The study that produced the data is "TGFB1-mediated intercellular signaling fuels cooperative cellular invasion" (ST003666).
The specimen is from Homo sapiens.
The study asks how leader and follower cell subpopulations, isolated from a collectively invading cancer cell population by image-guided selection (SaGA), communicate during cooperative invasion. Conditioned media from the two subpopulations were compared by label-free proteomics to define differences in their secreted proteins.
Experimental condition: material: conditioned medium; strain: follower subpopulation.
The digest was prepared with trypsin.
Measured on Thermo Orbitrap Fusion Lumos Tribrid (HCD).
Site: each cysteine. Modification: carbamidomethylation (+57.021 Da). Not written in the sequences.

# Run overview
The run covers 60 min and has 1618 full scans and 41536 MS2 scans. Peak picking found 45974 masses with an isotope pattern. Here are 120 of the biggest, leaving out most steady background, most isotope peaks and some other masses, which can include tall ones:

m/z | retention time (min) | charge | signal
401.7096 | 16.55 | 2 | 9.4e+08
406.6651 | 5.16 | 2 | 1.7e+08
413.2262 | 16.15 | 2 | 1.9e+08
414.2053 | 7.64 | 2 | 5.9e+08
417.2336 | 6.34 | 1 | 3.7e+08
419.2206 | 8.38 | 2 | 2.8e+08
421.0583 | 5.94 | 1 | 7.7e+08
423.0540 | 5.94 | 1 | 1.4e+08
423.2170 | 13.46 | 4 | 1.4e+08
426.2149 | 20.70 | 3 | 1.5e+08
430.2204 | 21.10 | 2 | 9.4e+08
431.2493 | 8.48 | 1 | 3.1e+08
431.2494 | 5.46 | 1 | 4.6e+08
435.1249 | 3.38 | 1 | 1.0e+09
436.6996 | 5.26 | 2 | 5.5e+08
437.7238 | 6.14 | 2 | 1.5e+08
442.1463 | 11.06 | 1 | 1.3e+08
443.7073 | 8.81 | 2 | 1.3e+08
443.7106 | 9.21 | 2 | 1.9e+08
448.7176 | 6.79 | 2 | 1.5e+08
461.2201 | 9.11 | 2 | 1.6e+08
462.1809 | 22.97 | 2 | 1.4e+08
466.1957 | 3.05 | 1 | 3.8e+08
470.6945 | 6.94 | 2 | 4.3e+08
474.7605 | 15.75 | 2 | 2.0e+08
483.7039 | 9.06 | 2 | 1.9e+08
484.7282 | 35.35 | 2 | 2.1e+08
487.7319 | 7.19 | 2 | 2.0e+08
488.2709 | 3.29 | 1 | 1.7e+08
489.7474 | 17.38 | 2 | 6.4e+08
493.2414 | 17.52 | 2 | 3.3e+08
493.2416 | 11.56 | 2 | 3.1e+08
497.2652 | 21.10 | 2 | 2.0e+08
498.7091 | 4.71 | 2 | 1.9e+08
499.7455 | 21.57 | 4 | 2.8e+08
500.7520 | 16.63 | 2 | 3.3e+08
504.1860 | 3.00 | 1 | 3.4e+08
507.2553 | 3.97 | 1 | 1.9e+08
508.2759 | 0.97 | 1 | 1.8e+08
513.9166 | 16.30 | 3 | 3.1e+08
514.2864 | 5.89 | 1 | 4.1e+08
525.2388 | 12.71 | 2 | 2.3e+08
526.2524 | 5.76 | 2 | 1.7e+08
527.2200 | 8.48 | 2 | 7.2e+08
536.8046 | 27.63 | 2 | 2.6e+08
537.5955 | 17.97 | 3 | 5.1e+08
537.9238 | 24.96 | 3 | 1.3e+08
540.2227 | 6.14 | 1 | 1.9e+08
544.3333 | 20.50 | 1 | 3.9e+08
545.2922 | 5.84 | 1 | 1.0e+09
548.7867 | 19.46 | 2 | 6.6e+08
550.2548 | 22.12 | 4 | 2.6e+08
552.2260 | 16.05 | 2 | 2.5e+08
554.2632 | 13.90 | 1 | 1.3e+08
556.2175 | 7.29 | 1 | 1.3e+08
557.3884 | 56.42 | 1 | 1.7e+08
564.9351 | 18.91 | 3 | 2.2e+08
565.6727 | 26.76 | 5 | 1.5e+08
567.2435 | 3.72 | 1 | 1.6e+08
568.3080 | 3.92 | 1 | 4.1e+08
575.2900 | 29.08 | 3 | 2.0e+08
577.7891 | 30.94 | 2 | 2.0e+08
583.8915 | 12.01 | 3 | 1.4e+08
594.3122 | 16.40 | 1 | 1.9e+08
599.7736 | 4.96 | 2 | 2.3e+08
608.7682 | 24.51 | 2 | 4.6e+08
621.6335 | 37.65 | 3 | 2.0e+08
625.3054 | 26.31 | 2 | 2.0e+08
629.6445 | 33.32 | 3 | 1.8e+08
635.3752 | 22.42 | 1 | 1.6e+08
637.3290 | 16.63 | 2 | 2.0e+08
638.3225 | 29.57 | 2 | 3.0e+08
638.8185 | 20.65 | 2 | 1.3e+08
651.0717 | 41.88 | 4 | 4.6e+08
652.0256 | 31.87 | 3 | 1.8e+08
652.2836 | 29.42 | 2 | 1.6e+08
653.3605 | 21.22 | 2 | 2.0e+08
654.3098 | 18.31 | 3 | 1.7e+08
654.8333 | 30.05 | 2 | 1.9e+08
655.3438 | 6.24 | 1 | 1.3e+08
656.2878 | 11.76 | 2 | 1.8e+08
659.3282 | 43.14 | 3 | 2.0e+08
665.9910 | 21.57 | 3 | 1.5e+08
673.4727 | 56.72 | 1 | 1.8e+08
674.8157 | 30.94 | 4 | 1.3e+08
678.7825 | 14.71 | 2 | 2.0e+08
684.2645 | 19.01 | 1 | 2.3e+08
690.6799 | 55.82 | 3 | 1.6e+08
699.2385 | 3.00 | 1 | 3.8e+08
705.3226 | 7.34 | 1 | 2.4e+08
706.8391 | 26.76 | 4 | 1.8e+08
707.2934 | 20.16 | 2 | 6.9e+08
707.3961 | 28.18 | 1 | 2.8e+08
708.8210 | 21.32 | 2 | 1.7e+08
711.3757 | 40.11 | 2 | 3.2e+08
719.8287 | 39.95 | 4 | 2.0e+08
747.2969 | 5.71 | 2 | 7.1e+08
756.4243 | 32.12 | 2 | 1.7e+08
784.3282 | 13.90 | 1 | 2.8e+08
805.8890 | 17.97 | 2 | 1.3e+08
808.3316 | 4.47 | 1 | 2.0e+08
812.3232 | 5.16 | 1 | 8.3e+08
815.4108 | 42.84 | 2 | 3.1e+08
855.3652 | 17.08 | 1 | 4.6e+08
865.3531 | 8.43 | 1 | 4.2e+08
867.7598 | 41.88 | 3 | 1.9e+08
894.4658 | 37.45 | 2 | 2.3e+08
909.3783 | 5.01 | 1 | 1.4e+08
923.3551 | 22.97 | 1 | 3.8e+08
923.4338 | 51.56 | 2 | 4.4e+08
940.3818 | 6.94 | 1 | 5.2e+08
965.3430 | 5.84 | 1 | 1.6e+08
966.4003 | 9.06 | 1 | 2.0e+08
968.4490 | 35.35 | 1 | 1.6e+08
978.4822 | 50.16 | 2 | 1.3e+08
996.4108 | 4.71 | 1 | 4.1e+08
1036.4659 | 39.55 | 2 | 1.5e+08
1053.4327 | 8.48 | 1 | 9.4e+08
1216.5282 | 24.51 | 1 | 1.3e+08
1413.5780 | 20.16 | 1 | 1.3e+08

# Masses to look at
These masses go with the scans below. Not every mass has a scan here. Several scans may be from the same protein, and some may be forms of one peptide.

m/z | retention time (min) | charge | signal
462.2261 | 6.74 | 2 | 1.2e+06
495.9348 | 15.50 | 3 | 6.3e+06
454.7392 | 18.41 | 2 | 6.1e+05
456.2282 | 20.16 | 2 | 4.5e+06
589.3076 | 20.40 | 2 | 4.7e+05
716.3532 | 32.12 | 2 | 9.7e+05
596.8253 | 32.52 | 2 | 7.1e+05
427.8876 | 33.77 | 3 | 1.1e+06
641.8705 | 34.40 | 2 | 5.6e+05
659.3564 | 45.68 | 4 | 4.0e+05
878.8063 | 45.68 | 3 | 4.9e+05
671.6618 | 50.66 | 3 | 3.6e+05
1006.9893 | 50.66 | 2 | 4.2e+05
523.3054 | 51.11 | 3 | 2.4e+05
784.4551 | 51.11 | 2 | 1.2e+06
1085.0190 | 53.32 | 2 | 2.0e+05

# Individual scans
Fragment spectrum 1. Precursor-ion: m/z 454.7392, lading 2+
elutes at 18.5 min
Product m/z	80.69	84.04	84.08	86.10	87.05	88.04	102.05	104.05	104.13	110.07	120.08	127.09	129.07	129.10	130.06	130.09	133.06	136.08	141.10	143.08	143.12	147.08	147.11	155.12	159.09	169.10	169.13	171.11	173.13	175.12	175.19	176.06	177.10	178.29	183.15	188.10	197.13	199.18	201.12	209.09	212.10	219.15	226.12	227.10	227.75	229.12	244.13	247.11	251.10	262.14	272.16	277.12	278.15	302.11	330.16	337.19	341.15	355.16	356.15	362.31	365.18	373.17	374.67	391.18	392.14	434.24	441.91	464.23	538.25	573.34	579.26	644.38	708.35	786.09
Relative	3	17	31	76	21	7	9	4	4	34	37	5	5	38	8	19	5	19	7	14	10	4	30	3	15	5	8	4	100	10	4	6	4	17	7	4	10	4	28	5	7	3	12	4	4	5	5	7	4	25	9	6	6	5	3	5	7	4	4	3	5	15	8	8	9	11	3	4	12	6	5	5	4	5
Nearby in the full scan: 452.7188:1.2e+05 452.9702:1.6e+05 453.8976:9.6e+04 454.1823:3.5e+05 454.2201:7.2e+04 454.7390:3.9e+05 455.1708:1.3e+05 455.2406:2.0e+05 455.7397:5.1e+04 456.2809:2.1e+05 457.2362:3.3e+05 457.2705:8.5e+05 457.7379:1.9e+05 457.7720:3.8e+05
Ions assigned: {"147.11": "y1 +K", "262.14": "y2 +D", "391.18": "y3 +E", "538.25": "y4 +F", "708.35": "y6 +AV", "201.12": "b2 +SL", "272.16": "b3 +A", "129.10": "y1-H2O", "130.09": "y1-NH3", "244.13": "y2-H2O", "373.17": "y3-H2O", "173.13": "a2", "143.12": "internal AV-CO", "171.11": "internal AV", "277.12": "internal FE", "392.14": "internal FED", "84.04": "imm. E-H2O", "84.08": "imm. K-NH3", "86.10": "imm. L/I", "88.04": "imm. D", "102.05": "imm. E", "120.08": "imm. F"}
Putative peptide: SLAVFEDK (prob. 0.99)
Protein: Low-density lipoprotein receptor (LDLR, P01130)

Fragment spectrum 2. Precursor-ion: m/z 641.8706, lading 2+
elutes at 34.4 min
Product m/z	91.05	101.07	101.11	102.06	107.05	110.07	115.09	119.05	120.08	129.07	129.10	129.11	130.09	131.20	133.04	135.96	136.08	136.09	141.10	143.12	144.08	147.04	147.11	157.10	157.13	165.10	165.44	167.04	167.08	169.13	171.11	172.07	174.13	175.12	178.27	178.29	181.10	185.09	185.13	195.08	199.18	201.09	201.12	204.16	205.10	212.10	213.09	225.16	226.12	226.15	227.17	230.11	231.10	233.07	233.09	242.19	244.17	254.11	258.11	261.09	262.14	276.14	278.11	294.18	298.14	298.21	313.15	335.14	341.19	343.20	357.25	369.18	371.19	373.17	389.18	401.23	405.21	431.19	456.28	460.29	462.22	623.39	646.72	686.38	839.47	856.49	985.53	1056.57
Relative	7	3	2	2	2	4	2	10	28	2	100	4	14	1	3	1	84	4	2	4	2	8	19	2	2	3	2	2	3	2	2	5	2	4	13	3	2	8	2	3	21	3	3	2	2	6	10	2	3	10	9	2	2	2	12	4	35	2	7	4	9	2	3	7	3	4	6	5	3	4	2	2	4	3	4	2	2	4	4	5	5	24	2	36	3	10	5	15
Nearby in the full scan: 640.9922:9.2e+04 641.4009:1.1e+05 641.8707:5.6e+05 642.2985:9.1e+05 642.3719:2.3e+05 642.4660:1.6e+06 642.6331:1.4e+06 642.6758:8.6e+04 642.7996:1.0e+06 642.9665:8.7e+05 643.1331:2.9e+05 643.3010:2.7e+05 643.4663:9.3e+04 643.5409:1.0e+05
Ions assigned: {"175.12": "y1 +R", "460.29": "y4 +ALT", "686.38": "y6 +PE", "856.49": "y8 +GI", "985.53": "y9 +E", "1056.57": "y10 +A", "227.17": "b2 +II", "298.21": "b3 +A", "839.47": "y8-NH3", "199.18": "a2", "102.06": "imm. E", "129.11": "imm. R"}
Putative peptide: IIAEGIPEALTR (prob. 0.99)
Protein: ATP-citrate synthase (ACLY, P53396)

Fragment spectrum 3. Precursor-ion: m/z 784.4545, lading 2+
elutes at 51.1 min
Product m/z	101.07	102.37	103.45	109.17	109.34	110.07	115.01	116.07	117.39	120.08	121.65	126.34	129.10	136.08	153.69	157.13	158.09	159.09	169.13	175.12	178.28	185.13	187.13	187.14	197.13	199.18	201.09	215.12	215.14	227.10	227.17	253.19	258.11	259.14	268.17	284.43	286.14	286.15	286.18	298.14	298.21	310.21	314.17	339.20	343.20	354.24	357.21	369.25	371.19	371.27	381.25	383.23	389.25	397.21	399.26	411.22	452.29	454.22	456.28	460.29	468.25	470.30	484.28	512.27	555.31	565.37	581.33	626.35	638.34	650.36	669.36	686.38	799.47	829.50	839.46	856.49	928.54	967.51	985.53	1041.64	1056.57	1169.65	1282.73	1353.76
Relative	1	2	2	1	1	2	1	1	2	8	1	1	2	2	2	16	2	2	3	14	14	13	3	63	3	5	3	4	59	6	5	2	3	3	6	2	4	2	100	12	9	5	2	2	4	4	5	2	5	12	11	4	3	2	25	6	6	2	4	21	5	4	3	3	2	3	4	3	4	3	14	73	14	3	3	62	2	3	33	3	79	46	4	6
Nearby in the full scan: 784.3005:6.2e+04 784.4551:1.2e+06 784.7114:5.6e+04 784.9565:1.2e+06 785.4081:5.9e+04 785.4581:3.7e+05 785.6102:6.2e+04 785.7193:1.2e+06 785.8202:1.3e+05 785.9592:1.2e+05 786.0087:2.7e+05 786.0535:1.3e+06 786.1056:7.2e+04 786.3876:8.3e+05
Against scan 2, this peptide measures about 285.17 Da heavier. The peaks in common include that scan's y1, y4, y6, y8, y9 and y10.
Ions assigned: {"175.12": "y1 +R", "389.25": "y3 +LT", "460.29": "y4 +A", "686.38": "y6 +PE", "799.47": "y7 +I", "856.49": "y8 +G", "985.53": "y9 +E", "1056.57": "y10 +A", "1169.65": "y11 +I", "1282.73": "y12 +I", "215.14": "b2 +TI", "286.18": "b3 +A", "399.26": "b4 +I", "158.09": "y1-NH3", "259.14": "y2-NH3", "669.36": "y6-NH3", "839.46": "y8-NH3", "197.13": "b2-H2O", "268.17": "b3-H2O", "381.25": "b4-H2O", "565.37": "b6-H2O", "187.14": "a2", "371.27": "a4", "157.13": "internal IA-CO", "185.13": "internal IA", "199.18": "internal II-CO", "201.09": "internal AE", "227.10": "internal PE", "227.17": "internal II", "258.11": "internal AEG", "298.14": "internal PEA", "298.21": "internal IAI", "314.17": "internal IAE", "369.25": "internal AIIA", "371.19": "internal IAEG", "397.21": "internal EGIP", "411.22": "internal IPEA", "512.27": "internal PEALT"}
Putative peptide: TIAIIAEGIPEALTR (prob. 0.99)
Protein: ATP-citrate synthase (ACLY, P53396)

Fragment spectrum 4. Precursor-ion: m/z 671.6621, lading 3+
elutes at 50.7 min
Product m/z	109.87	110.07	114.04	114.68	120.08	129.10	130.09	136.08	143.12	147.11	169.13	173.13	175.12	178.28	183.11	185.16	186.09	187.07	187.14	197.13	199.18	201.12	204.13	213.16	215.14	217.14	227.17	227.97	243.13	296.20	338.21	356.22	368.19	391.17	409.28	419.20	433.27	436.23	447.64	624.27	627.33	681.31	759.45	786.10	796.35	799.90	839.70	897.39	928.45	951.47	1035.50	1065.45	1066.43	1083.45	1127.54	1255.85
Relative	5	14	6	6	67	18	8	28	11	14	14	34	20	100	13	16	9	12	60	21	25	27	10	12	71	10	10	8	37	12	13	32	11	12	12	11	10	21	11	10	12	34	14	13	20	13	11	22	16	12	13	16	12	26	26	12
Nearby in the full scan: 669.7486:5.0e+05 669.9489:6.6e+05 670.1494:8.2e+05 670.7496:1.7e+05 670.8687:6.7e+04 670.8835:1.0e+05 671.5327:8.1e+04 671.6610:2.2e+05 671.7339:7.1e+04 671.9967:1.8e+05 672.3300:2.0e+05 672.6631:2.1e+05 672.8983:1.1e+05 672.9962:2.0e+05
Ions assigned: {"175.12": "y1 +R", "436.23": "y3 +FN", "681.31": "y5 +NM", "796.35": "y6 +D", "897.39": "y7 +T", "1083.45": "y9 +GE", "227.17": "b2 +IL", "419.20": "y3-NH3", "1065.45": "y9-H2O", "1066.43": "y9-NH3", "199.18": "a2", "120.08": "imm. F"}
Putative peptide: ILFNEVTIGETDNMFNR (prob. 0.90)
Protein: Beta-mannosidase (MANBA, O00462)

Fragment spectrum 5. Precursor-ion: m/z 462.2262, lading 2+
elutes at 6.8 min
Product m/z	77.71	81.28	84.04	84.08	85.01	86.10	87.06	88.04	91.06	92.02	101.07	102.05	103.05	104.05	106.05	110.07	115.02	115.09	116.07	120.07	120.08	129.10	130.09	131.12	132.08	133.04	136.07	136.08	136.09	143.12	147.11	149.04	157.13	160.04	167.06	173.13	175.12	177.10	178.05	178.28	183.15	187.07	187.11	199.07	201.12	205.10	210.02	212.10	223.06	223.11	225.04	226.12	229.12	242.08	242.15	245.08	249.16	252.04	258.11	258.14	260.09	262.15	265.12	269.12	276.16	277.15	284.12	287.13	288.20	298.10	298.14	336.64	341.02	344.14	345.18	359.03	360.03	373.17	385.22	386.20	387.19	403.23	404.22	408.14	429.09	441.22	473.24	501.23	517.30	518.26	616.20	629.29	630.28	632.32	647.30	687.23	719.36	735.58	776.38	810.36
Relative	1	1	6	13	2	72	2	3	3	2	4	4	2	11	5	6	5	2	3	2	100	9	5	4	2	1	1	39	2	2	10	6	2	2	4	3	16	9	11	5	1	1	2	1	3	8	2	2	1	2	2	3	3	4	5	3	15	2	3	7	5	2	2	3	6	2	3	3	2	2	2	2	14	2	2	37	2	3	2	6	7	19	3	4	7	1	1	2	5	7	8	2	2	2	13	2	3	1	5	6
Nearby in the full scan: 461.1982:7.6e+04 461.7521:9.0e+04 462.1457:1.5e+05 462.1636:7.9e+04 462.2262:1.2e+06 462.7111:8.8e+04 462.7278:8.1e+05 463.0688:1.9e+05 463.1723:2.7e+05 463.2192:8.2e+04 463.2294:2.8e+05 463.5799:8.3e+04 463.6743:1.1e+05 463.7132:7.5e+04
Ions assigned: {"147.11": "y1 +K", "276.16": "y2 +E", "517.30": "y4 +LQ", "632.32": "y5 +D", "719.36": "y6 +S", "776.38": "y7 +G", "205.10": "b2 +FG", "129.10": "y1-H2O", "130.09": "y1-NH3", "258.14": "y2-H2O", "386.20": "y3-H2O", "387.19": "y3-NH3", "177.10": "a2", "242.08": "internal GSD-H2O", "260.09": "internal GSD", "373.17": "internal GSDL", "84.04": "imm. E-H2O", "84.08": "imm. K-NH3", "86.10": "imm. L/I", "88.04": "imm. D", "101.07": "imm. Q", "102.05": "imm. E", "120.08": "imm. F"}
Putative peptide: FGSDLQEK (prob. 0.95)
Protein: Ubiquitin-like modifier-activating enzyme 1 (UBA1, P22314)

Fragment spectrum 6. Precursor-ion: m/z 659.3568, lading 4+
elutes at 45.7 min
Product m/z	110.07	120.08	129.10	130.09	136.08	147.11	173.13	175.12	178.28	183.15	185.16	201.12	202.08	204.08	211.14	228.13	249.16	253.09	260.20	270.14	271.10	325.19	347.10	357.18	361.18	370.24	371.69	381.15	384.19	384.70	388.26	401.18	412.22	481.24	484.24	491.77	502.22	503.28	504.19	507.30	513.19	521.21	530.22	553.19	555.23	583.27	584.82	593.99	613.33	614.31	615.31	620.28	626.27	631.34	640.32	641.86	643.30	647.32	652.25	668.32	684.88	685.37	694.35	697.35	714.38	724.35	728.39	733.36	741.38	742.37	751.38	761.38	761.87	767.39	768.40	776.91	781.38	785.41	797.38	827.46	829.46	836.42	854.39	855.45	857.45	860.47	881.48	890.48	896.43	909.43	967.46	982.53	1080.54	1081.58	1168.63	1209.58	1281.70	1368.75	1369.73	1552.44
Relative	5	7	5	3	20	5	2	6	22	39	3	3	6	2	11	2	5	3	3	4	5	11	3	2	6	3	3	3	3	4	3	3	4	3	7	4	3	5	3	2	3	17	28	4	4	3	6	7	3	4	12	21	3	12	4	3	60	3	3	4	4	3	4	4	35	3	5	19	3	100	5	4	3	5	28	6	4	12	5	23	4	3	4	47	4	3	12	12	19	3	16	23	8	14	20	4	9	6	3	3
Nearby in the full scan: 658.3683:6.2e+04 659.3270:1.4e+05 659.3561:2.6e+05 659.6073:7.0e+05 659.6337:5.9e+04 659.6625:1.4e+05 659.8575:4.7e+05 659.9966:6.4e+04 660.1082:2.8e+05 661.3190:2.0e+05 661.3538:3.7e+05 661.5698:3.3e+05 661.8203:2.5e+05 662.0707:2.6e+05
Ions assigned: {"147.11": "y1 +K", "260.20": "y2 +L", "388.26": "y3 +Q", "503.28": "y4 +D", "631.34": "y5 +Q", "768.40": "y6 +H", "384.70": "y6++", "881.48": "y7 +L", "982.53": "y8 +T", "491.77": "y8++", "1168.63": "y10 +SV", "584.82": "y10++", "1281.70": "y11 +L", "1368.75": "y12 +S", "684.88": "y12++", "728.39": "y13++ +S", "785.41": "y14++ +N", "890.48": "y16++ +PI", "593.99": "y16+++", "401.18": "b3 +RDE", "530.22": "b4 +E", "643.30": "b5 +L", "742.37": "b6 +V", "371.69": "b6++", "855.45": "b7 +L", "129.10": "y1-H2O", "130.09": "y1-NH3", "370.24": "y3-H2O", "613.33": "y5-H2O", "614.31": "y5-NH3", "776.91": "y14-NH3++", "513.19": "b4-NH3", "626.27": "b5-NH3", "502.22": "a4", "615.31": "a5", "714.38": "a6", "827.46": "a7", "173.13": "internal SL-CO", "183.15": "internal LP-CO", "201.12": "internal SL", "202.08": "internal NS", "211.14": "internal LP", "228.13": "internal IN", "325.19": "internal PIN", "357.18": "internal DQL", "381.15": "internal HQD", "412.22": "internal PINS", "110.07": "imm. H"}
Putative peptide: RDEELVLPINSSLSVTLHQDQLK (prob. 0.99)
Protein: Diphosphomevalonate decarboxylase (MVD, P53602)

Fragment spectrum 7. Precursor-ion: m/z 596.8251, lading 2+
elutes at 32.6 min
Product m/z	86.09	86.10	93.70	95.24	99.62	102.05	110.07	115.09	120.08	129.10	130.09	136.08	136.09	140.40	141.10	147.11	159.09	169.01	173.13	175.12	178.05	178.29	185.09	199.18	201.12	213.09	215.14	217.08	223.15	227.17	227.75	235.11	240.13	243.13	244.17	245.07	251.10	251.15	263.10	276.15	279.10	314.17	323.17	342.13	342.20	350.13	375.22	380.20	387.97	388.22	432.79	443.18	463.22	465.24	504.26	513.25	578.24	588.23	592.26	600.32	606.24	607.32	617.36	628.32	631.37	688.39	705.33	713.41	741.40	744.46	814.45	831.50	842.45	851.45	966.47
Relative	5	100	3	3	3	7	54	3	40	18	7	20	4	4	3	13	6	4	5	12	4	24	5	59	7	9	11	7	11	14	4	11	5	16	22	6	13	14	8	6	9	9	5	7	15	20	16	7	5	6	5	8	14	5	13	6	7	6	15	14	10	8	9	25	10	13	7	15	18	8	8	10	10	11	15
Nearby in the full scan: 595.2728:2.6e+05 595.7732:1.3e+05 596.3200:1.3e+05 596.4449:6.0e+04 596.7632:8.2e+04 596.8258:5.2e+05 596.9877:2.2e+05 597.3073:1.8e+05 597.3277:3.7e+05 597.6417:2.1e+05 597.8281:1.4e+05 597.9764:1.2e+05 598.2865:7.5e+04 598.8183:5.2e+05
Ions assigned: {"147.11": "y1 +K", "276.15": "y2 +E", "375.22": "y3 +V", "504.26": "y4 +E", "617.36": "y5 +L", "688.39": "y6 +A", "851.45": "y7 +Y", "966.47": "y8 +D", "227.17": "b2 +LL", "342.20": "b3 +D", "129.10": "y1-H2O", "130.09": "y1-NH3", "600.32": "y5-NH3", "199.18": "a2", "314.17": "internal ALE", "350.13": "internal DYA", "463.22": "internal LDYA", "86.10": "imm. L/I", "102.05": "imm. E", "136.08": "imm. Y"}
Putative peptide: LLDYALEVEK (prob. 0.99)
Protein: ATP-citrate synthase (ACLY, P53396)

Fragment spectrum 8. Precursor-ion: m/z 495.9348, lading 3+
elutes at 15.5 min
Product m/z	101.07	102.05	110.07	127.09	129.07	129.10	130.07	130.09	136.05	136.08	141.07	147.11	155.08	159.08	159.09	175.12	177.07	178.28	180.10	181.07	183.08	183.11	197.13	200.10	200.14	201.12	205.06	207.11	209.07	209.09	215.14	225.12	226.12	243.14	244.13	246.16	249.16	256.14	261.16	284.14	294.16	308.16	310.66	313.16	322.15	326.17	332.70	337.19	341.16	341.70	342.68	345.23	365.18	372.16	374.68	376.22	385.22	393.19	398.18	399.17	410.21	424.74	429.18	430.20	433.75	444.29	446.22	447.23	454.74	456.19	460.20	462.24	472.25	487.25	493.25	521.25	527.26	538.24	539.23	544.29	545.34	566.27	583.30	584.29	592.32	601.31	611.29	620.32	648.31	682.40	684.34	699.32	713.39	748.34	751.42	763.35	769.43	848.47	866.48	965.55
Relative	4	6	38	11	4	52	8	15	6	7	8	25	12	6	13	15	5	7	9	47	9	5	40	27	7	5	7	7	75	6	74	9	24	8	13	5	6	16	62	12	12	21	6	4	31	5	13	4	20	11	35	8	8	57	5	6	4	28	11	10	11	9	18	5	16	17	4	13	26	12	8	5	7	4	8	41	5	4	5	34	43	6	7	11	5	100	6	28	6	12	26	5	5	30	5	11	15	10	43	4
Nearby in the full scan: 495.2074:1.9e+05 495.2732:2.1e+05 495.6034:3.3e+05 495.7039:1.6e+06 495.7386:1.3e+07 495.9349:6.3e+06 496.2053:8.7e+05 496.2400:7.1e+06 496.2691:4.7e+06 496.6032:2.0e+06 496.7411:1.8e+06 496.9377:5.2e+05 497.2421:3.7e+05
Ions assigned: {"147.11": "y1 +K", "261.16": "y3 +GG", "682.40": "y8", "341.70": "y8++", "769.43": "y9 +S", "385.22": "y9++", "601.31": "b7", "430.20": "b10++ +NSG", "527.26": "b12++ +PP", "129.10": "y1-H2O", "130.09": "y1-NH3", "244.13": "y3-NH3", "256.14": "y6-NH3++", "751.42": "y9-H2O", "376.22": "y9-H2O++", "620.32": "y14-NH3++", "583.30": "b7-H2O", "584.29": "b7-NH3", "393.19": "b9-NH3++", "200.14": "a3"}
Putative peptide: GGLGGKMNSGPPGLGGK with an M+2 precursor (prob. 0.30)
Protein: Ribosome biogenesis regulatory protein homolog (RRS1, Q15050), if the peptide is right

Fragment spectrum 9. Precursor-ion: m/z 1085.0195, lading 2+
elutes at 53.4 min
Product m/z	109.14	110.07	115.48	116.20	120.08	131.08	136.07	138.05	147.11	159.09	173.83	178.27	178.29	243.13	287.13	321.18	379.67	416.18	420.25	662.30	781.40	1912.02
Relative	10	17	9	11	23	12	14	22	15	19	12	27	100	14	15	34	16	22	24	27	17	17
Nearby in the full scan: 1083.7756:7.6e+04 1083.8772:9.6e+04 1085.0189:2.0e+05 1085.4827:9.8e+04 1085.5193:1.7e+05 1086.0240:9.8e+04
Ions assigned: {"147.11": "y1 +K", "321.18": "y3 +SS", "420.25": "y4 +V", "287.13": "b3 +SAQ", "416.18": "b4 +E", "131.08": "a2", "120.08": "imm. F", "159.09": "imm. W"}
Putative peptide: SAQEWNLEIESTFDVVSSK (prob. 0.90)
Protein: Beta-mannosidase (MANBA, O00462)

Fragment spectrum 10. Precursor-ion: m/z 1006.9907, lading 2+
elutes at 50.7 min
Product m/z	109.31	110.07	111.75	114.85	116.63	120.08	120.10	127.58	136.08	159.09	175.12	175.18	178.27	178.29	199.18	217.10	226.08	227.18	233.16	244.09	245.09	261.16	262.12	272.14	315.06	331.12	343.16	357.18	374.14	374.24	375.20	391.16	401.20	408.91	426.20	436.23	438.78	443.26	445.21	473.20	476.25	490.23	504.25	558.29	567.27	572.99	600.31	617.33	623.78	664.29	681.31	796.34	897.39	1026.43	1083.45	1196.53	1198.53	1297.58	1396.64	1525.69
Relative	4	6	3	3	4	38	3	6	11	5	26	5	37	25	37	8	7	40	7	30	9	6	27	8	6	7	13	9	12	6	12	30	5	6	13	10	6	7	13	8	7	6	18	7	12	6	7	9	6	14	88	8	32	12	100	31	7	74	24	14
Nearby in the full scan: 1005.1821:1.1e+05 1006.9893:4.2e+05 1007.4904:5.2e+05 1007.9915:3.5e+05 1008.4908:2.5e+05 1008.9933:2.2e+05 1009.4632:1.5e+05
Same neutral mass as scan 4, at another charge and at about the same time. The peaks in common include scan 4's b2, y1, y3, y5, y6, y7 and y9.
Ions assigned: {"175.12": "y1 +R", "436.23": "y3 +FN", "567.27": "y4 +M", "681.31": "y5 +N", "796.34": "y6 +D", "897.39": "y7 +T", "1026.43": "y8 +E", "1083.45": "y9 +G", "1196.53": "y10 +I", "1297.58": "y11 +T", "1396.64": "y12 +V", "1525.69": "y13 +E", "227.18": "b2 +IL", "374.24": "b3 +F", "617.33": "b5 +NE", "272.14": "y2-NH3", "664.29": "y5-NH3", "600.31": "b5-NH3", "199.18": "a2", "226.08": "internal NE-H2O", "244.09": "internal NE", "262.12": "internal FN", "331.12": "internal TDN", "343.16": "internal NEV", "375.20": "internal LFN", "391.16": "internal FNE", "401.20": "internal TIGE", "490.23": "internal FNEV", "504.25": "internal LFNE", "120.08": "imm. F"}
Putative peptide: ILFNEVTIGETDNMFNR (prob. 0.99)
Protein: Beta-mannosidase (MANBA, O00462)

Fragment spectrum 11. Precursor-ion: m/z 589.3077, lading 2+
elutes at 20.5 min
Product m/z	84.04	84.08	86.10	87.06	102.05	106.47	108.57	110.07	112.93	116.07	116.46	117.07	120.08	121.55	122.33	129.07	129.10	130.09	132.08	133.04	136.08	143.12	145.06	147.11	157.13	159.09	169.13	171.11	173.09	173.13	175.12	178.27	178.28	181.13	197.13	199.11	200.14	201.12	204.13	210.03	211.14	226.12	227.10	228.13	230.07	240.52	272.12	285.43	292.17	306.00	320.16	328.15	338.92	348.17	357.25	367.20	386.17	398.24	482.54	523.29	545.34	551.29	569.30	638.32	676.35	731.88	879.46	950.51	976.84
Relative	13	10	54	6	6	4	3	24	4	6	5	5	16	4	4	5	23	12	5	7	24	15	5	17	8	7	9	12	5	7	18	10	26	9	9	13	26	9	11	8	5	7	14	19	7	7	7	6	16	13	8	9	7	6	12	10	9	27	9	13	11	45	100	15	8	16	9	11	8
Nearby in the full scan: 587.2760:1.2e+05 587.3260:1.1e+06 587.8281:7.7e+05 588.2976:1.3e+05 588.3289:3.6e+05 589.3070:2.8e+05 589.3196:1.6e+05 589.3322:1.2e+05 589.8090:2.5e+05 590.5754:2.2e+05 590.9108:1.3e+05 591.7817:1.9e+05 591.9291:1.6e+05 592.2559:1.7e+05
Ions assigned: {"147.11": "y1 +K", "204.13": "y2 +G", "367.20": "y3 +Y", "638.32": "y6 +AEA", "199.11": "b2 +TP", "328.15": "b3 +E", "129.10": "y1-H2O", "130.09": "y1-NH3", "171.11": "a2", "84.04": "imm. E-H2O", "84.08": "imm. K-NH3", "86.10": "imm. L/I", "102.05": "imm. E", "136.08": "imm. Y"}
Putative peptide: TPEVLAEAYGK (prob. 0.85)
Protein: 5'-nucleotidase domain-containing protein 1 (NT5DC1, Q5TFE4)

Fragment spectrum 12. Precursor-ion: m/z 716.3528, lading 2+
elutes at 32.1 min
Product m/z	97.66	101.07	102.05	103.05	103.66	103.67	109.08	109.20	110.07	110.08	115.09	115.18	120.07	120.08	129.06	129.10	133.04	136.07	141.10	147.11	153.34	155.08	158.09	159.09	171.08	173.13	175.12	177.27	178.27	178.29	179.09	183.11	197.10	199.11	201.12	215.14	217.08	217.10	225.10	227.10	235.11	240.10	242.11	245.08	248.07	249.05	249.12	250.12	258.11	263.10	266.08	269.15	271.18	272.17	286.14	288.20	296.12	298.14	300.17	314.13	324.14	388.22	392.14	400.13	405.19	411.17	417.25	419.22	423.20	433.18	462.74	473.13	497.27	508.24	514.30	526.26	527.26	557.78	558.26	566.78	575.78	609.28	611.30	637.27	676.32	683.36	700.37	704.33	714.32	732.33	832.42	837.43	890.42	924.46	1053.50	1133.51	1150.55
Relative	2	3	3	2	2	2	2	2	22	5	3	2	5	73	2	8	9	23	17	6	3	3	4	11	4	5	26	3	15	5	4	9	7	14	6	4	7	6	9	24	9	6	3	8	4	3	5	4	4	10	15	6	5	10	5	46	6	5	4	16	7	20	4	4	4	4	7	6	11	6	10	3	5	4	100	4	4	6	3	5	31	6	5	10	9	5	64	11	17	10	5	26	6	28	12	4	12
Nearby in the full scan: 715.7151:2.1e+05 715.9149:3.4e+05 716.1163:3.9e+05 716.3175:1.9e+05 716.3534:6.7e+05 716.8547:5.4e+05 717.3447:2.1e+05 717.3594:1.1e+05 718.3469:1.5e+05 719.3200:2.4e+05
Ions assigned: {"175.12": "y1 +R", "288.20": "y2 +L", "417.25": "y3 +E", "514.30": "y4 +P", "700.37": "y5 +W", "837.43": "y6 +H", "419.22": "y6++", "924.46": "y7 +S", "462.74": "y7++", "1053.50": "y8 +E", "527.26": "y8++", "1150.55": "y9 +P", "575.78": "y9++", "611.30": "y10++ +A", "508.24": "b5", "732.33": "b7 +SH", "158.09": "y1-NH3", "271.18": "y2-NH3", "497.27": "y4-NH3", "683.36": "y5-NH3", "566.78": "y9-H2O++", "714.32": "b7-H2O", "183.11": "a2", "704.33": "a7", "197.10": "internal SH-CO", "199.11": "internal PE-CO", "225.10": "internal SH", "227.10": "internal PE", "296.12": "internal PES-H2O", "298.14": "internal APE", "314.13": "internal PES", "324.14": "internal HW", "637.27": "internal PESHW", "101.07": "imm. Q", "102.05": "imm. E", "110.07": "imm. H", "159.09": "imm. W"}
Putative peptide: (pyro)-QVAPESHWPELR (prob. 0.99)
Protein: Diphosphomevalonate decarboxylase (MVD, P53602)

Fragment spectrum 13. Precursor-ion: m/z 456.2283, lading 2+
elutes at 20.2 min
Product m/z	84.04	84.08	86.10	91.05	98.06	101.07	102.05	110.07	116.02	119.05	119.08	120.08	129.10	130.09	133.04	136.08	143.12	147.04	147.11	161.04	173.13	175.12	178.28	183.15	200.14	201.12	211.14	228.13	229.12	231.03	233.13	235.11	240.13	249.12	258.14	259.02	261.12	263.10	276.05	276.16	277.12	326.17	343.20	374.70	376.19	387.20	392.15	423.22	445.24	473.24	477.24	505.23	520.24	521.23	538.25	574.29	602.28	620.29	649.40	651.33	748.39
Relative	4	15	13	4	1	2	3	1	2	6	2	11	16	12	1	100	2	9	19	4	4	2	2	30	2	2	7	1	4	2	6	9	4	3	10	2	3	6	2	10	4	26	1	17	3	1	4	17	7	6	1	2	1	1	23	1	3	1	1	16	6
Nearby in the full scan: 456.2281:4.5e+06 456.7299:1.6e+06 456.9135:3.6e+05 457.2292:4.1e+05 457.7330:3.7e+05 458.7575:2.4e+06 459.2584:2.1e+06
Ions assigned: {"147.11": "y1 +K", "276.16": "y2 +E", "423.22": "y3 +F", "538.25": "y4 +D", "651.33": "y5 +I", "326.17": "y5++", "748.39": "y6 +P", "374.70": "y6++", "261.12": "b2 +YP", "129.10": "y1-H2O", "130.09": "y1-NH3", "258.14": "y2-H2O", "520.24": "y4-H2O", "521.23": "y4-NH3", "233.13": "a2", "183.15": "internal PI-CO", "201.12": "internal ID-CO", "211.14": "internal PI", "229.12": "internal ID", "235.11": "internal DF-CO", "249.12": "internal FE-CO", "263.10": "internal DF", "277.12": "internal FE", "376.19": "internal IDF", "392.15": "internal DFE", "473.24": "internal PIDF", "505.23": "internal IDFE", "602.28": "internal PIDFE", "84.04": "imm. E-H2O", "84.08": "imm. K-NH3", "86.10": "imm. L/I", "102.05": "imm. E", "120.08": "imm. F", "136.08": "imm. Y"}
Putative peptide: YPIDFEK (prob. 0.99)
Protein: Ubiquitin-like modifier-activating enzyme 1 (UBA1, P22314)

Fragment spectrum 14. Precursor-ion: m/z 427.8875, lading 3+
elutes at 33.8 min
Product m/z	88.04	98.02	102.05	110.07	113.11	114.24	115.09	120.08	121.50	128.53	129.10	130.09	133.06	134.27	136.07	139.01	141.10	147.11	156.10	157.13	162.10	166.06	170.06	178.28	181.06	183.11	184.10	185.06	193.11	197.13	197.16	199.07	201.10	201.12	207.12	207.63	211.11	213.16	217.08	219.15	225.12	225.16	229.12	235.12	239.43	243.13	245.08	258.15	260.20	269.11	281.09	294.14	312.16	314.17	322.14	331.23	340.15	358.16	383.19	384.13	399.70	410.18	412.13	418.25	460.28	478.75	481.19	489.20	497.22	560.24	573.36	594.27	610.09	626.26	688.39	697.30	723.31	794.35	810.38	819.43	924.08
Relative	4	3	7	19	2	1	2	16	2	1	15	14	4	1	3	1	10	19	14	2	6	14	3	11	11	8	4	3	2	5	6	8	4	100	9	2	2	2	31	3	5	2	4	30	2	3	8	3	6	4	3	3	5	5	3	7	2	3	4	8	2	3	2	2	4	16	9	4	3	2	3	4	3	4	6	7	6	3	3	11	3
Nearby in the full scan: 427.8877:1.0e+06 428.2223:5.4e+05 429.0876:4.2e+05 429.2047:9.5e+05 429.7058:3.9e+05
Ions assigned: {"147.11": "y1 +K", "260.20": "y2 +L", "331.23": "y3 +A", "460.28": "y4 +E", "573.36": "y5 +I", "688.39": "y6 +D", "819.43": "y7 +M", "478.75": "y8++ +H", "229.12": "b2 +DI", "594.27": "b5 +PHM", "129.10": "y1-H2O", "130.09": "y1-NH3", "211.11": "b2-H2O", "88.04": "a1", "201.12": "a2", "314.17": "internal IEA", "340.15": "internal DIE-H2O", "358.16": "internal DIE", "384.13": "internal HMD", "481.19": "internal PHMD", "497.22": "internal HMDI", "723.31": "internal PHMDIE", "102.05": "imm. E", "110.07": "imm. H"}
Putative peptide: DIPHMDIEALK (prob. 0.99)
Protein: Large ribosomal subunit protein uL1 (RPL10A, P62906)

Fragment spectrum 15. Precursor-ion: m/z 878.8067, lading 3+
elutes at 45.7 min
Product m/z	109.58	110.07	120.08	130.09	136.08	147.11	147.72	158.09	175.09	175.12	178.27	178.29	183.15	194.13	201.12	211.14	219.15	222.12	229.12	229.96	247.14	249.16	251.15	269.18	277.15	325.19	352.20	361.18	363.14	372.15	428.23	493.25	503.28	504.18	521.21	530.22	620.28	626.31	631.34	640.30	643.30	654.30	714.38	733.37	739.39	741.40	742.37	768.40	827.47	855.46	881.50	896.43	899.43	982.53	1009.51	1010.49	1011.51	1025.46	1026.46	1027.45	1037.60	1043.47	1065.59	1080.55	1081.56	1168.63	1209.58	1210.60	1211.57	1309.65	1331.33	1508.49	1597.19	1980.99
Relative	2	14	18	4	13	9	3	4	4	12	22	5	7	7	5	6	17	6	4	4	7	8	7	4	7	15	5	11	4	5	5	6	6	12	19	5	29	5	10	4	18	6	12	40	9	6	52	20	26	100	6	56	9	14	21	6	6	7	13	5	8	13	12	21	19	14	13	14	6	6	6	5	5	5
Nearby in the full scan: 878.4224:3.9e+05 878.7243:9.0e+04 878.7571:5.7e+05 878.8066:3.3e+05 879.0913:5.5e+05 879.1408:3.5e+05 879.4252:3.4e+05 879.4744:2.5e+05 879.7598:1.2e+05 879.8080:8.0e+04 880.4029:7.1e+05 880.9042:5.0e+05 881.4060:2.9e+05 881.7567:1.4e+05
Same neutral mass as scan 6, in a different charge state and at about the same time. The peaks in common include that scan's b6, b7, y1, y4, y5, y6, y8 and y10.
Ions assigned: {"147.11": "y1 +K", "503.28": "y4 +DQL", "631.34": "y5 +Q", "768.40": "y6 +H", "982.53": "y8 +TL", "1168.63": "y10 +SV", "530.22": "b4", "643.30": "b5 +L", "742.37": "b6 +V", "855.46": "b7 +L", "428.23": "b7++", "1065.59": "b9 +PI", "130.09": "y1-NH3", "714.38": "a6", "827.47": "a7", "1037.60": "a9", "325.19": "internal PIN", "352.20": "internal TLH", "372.15": "internal QDQ", "110.07": "imm. H"}
Putative peptide: RDEELVLPINSSLSVTLHQDQLK (prob. 0.99)
Protein: Diphosphomevalonate decarboxylase (MVD, P53602)

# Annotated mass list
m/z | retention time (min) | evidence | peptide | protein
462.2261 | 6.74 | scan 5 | FGSDLQEK | UBA1
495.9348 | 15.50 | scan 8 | GGLGGKMNSGPPGLGGK with an M+2 precursor (only a guess) | RRS1, if the peptide is right
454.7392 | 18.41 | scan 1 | SLAVFEDK | LDLR
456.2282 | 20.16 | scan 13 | YPIDFEK | UBA1
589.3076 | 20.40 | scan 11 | TPEVLAEAYGK | NT5DC1
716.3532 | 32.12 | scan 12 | (pyro)-QVAPESHWPELR | MVD
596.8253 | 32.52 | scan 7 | LLDYALEVEK | ACLY
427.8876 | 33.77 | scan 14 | DIPHMDIEALK | RPL10A
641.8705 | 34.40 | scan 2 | IIAEGIPEALTR | ACLY
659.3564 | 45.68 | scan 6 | RDEELVLPINSSLSVTLHQDQLK | MVD
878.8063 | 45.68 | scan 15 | RDEELVLPINSSLSVTLHQDQLK | MVD
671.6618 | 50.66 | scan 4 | ILFNEVTIGETDNMFNR | MANBA
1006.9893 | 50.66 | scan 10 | ILFNEVTIGETDNMFNR | MANBA
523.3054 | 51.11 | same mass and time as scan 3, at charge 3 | TIAIIAEGIPEALTR | ACLY
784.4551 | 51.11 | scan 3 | TIAIIAEGIPEALTR | ACLY
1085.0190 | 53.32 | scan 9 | SAQEWNLEIESTFDVVSSK | MANBA

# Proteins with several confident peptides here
- Scans 2, 3 and 7: 3 peptides of ATP-citrate synthase (ACLY, P53396). These scans cover residues 593-607 and 1003-1012 of its 1101 residues.
- Scans 4, 9 and 10: 2 peptides of Beta-mannosidase (MANBA, O00462). These scans cover residues 109-125 and 227-245 of its 879 residues.
- Scans 5 and 13: 2 peptides of Ubiquitin-like modifier-activating enzyme 1 (UBA1, P22314). These scans cover residues 458-465 and 845-851 of its 1058 residues.
- Scans 6, 12 and 15: 2 peptides of Diphosphomevalonate decarboxylase (MVD, P53602). These scans cover residues 27-49 and 185-196 of its 400 residues.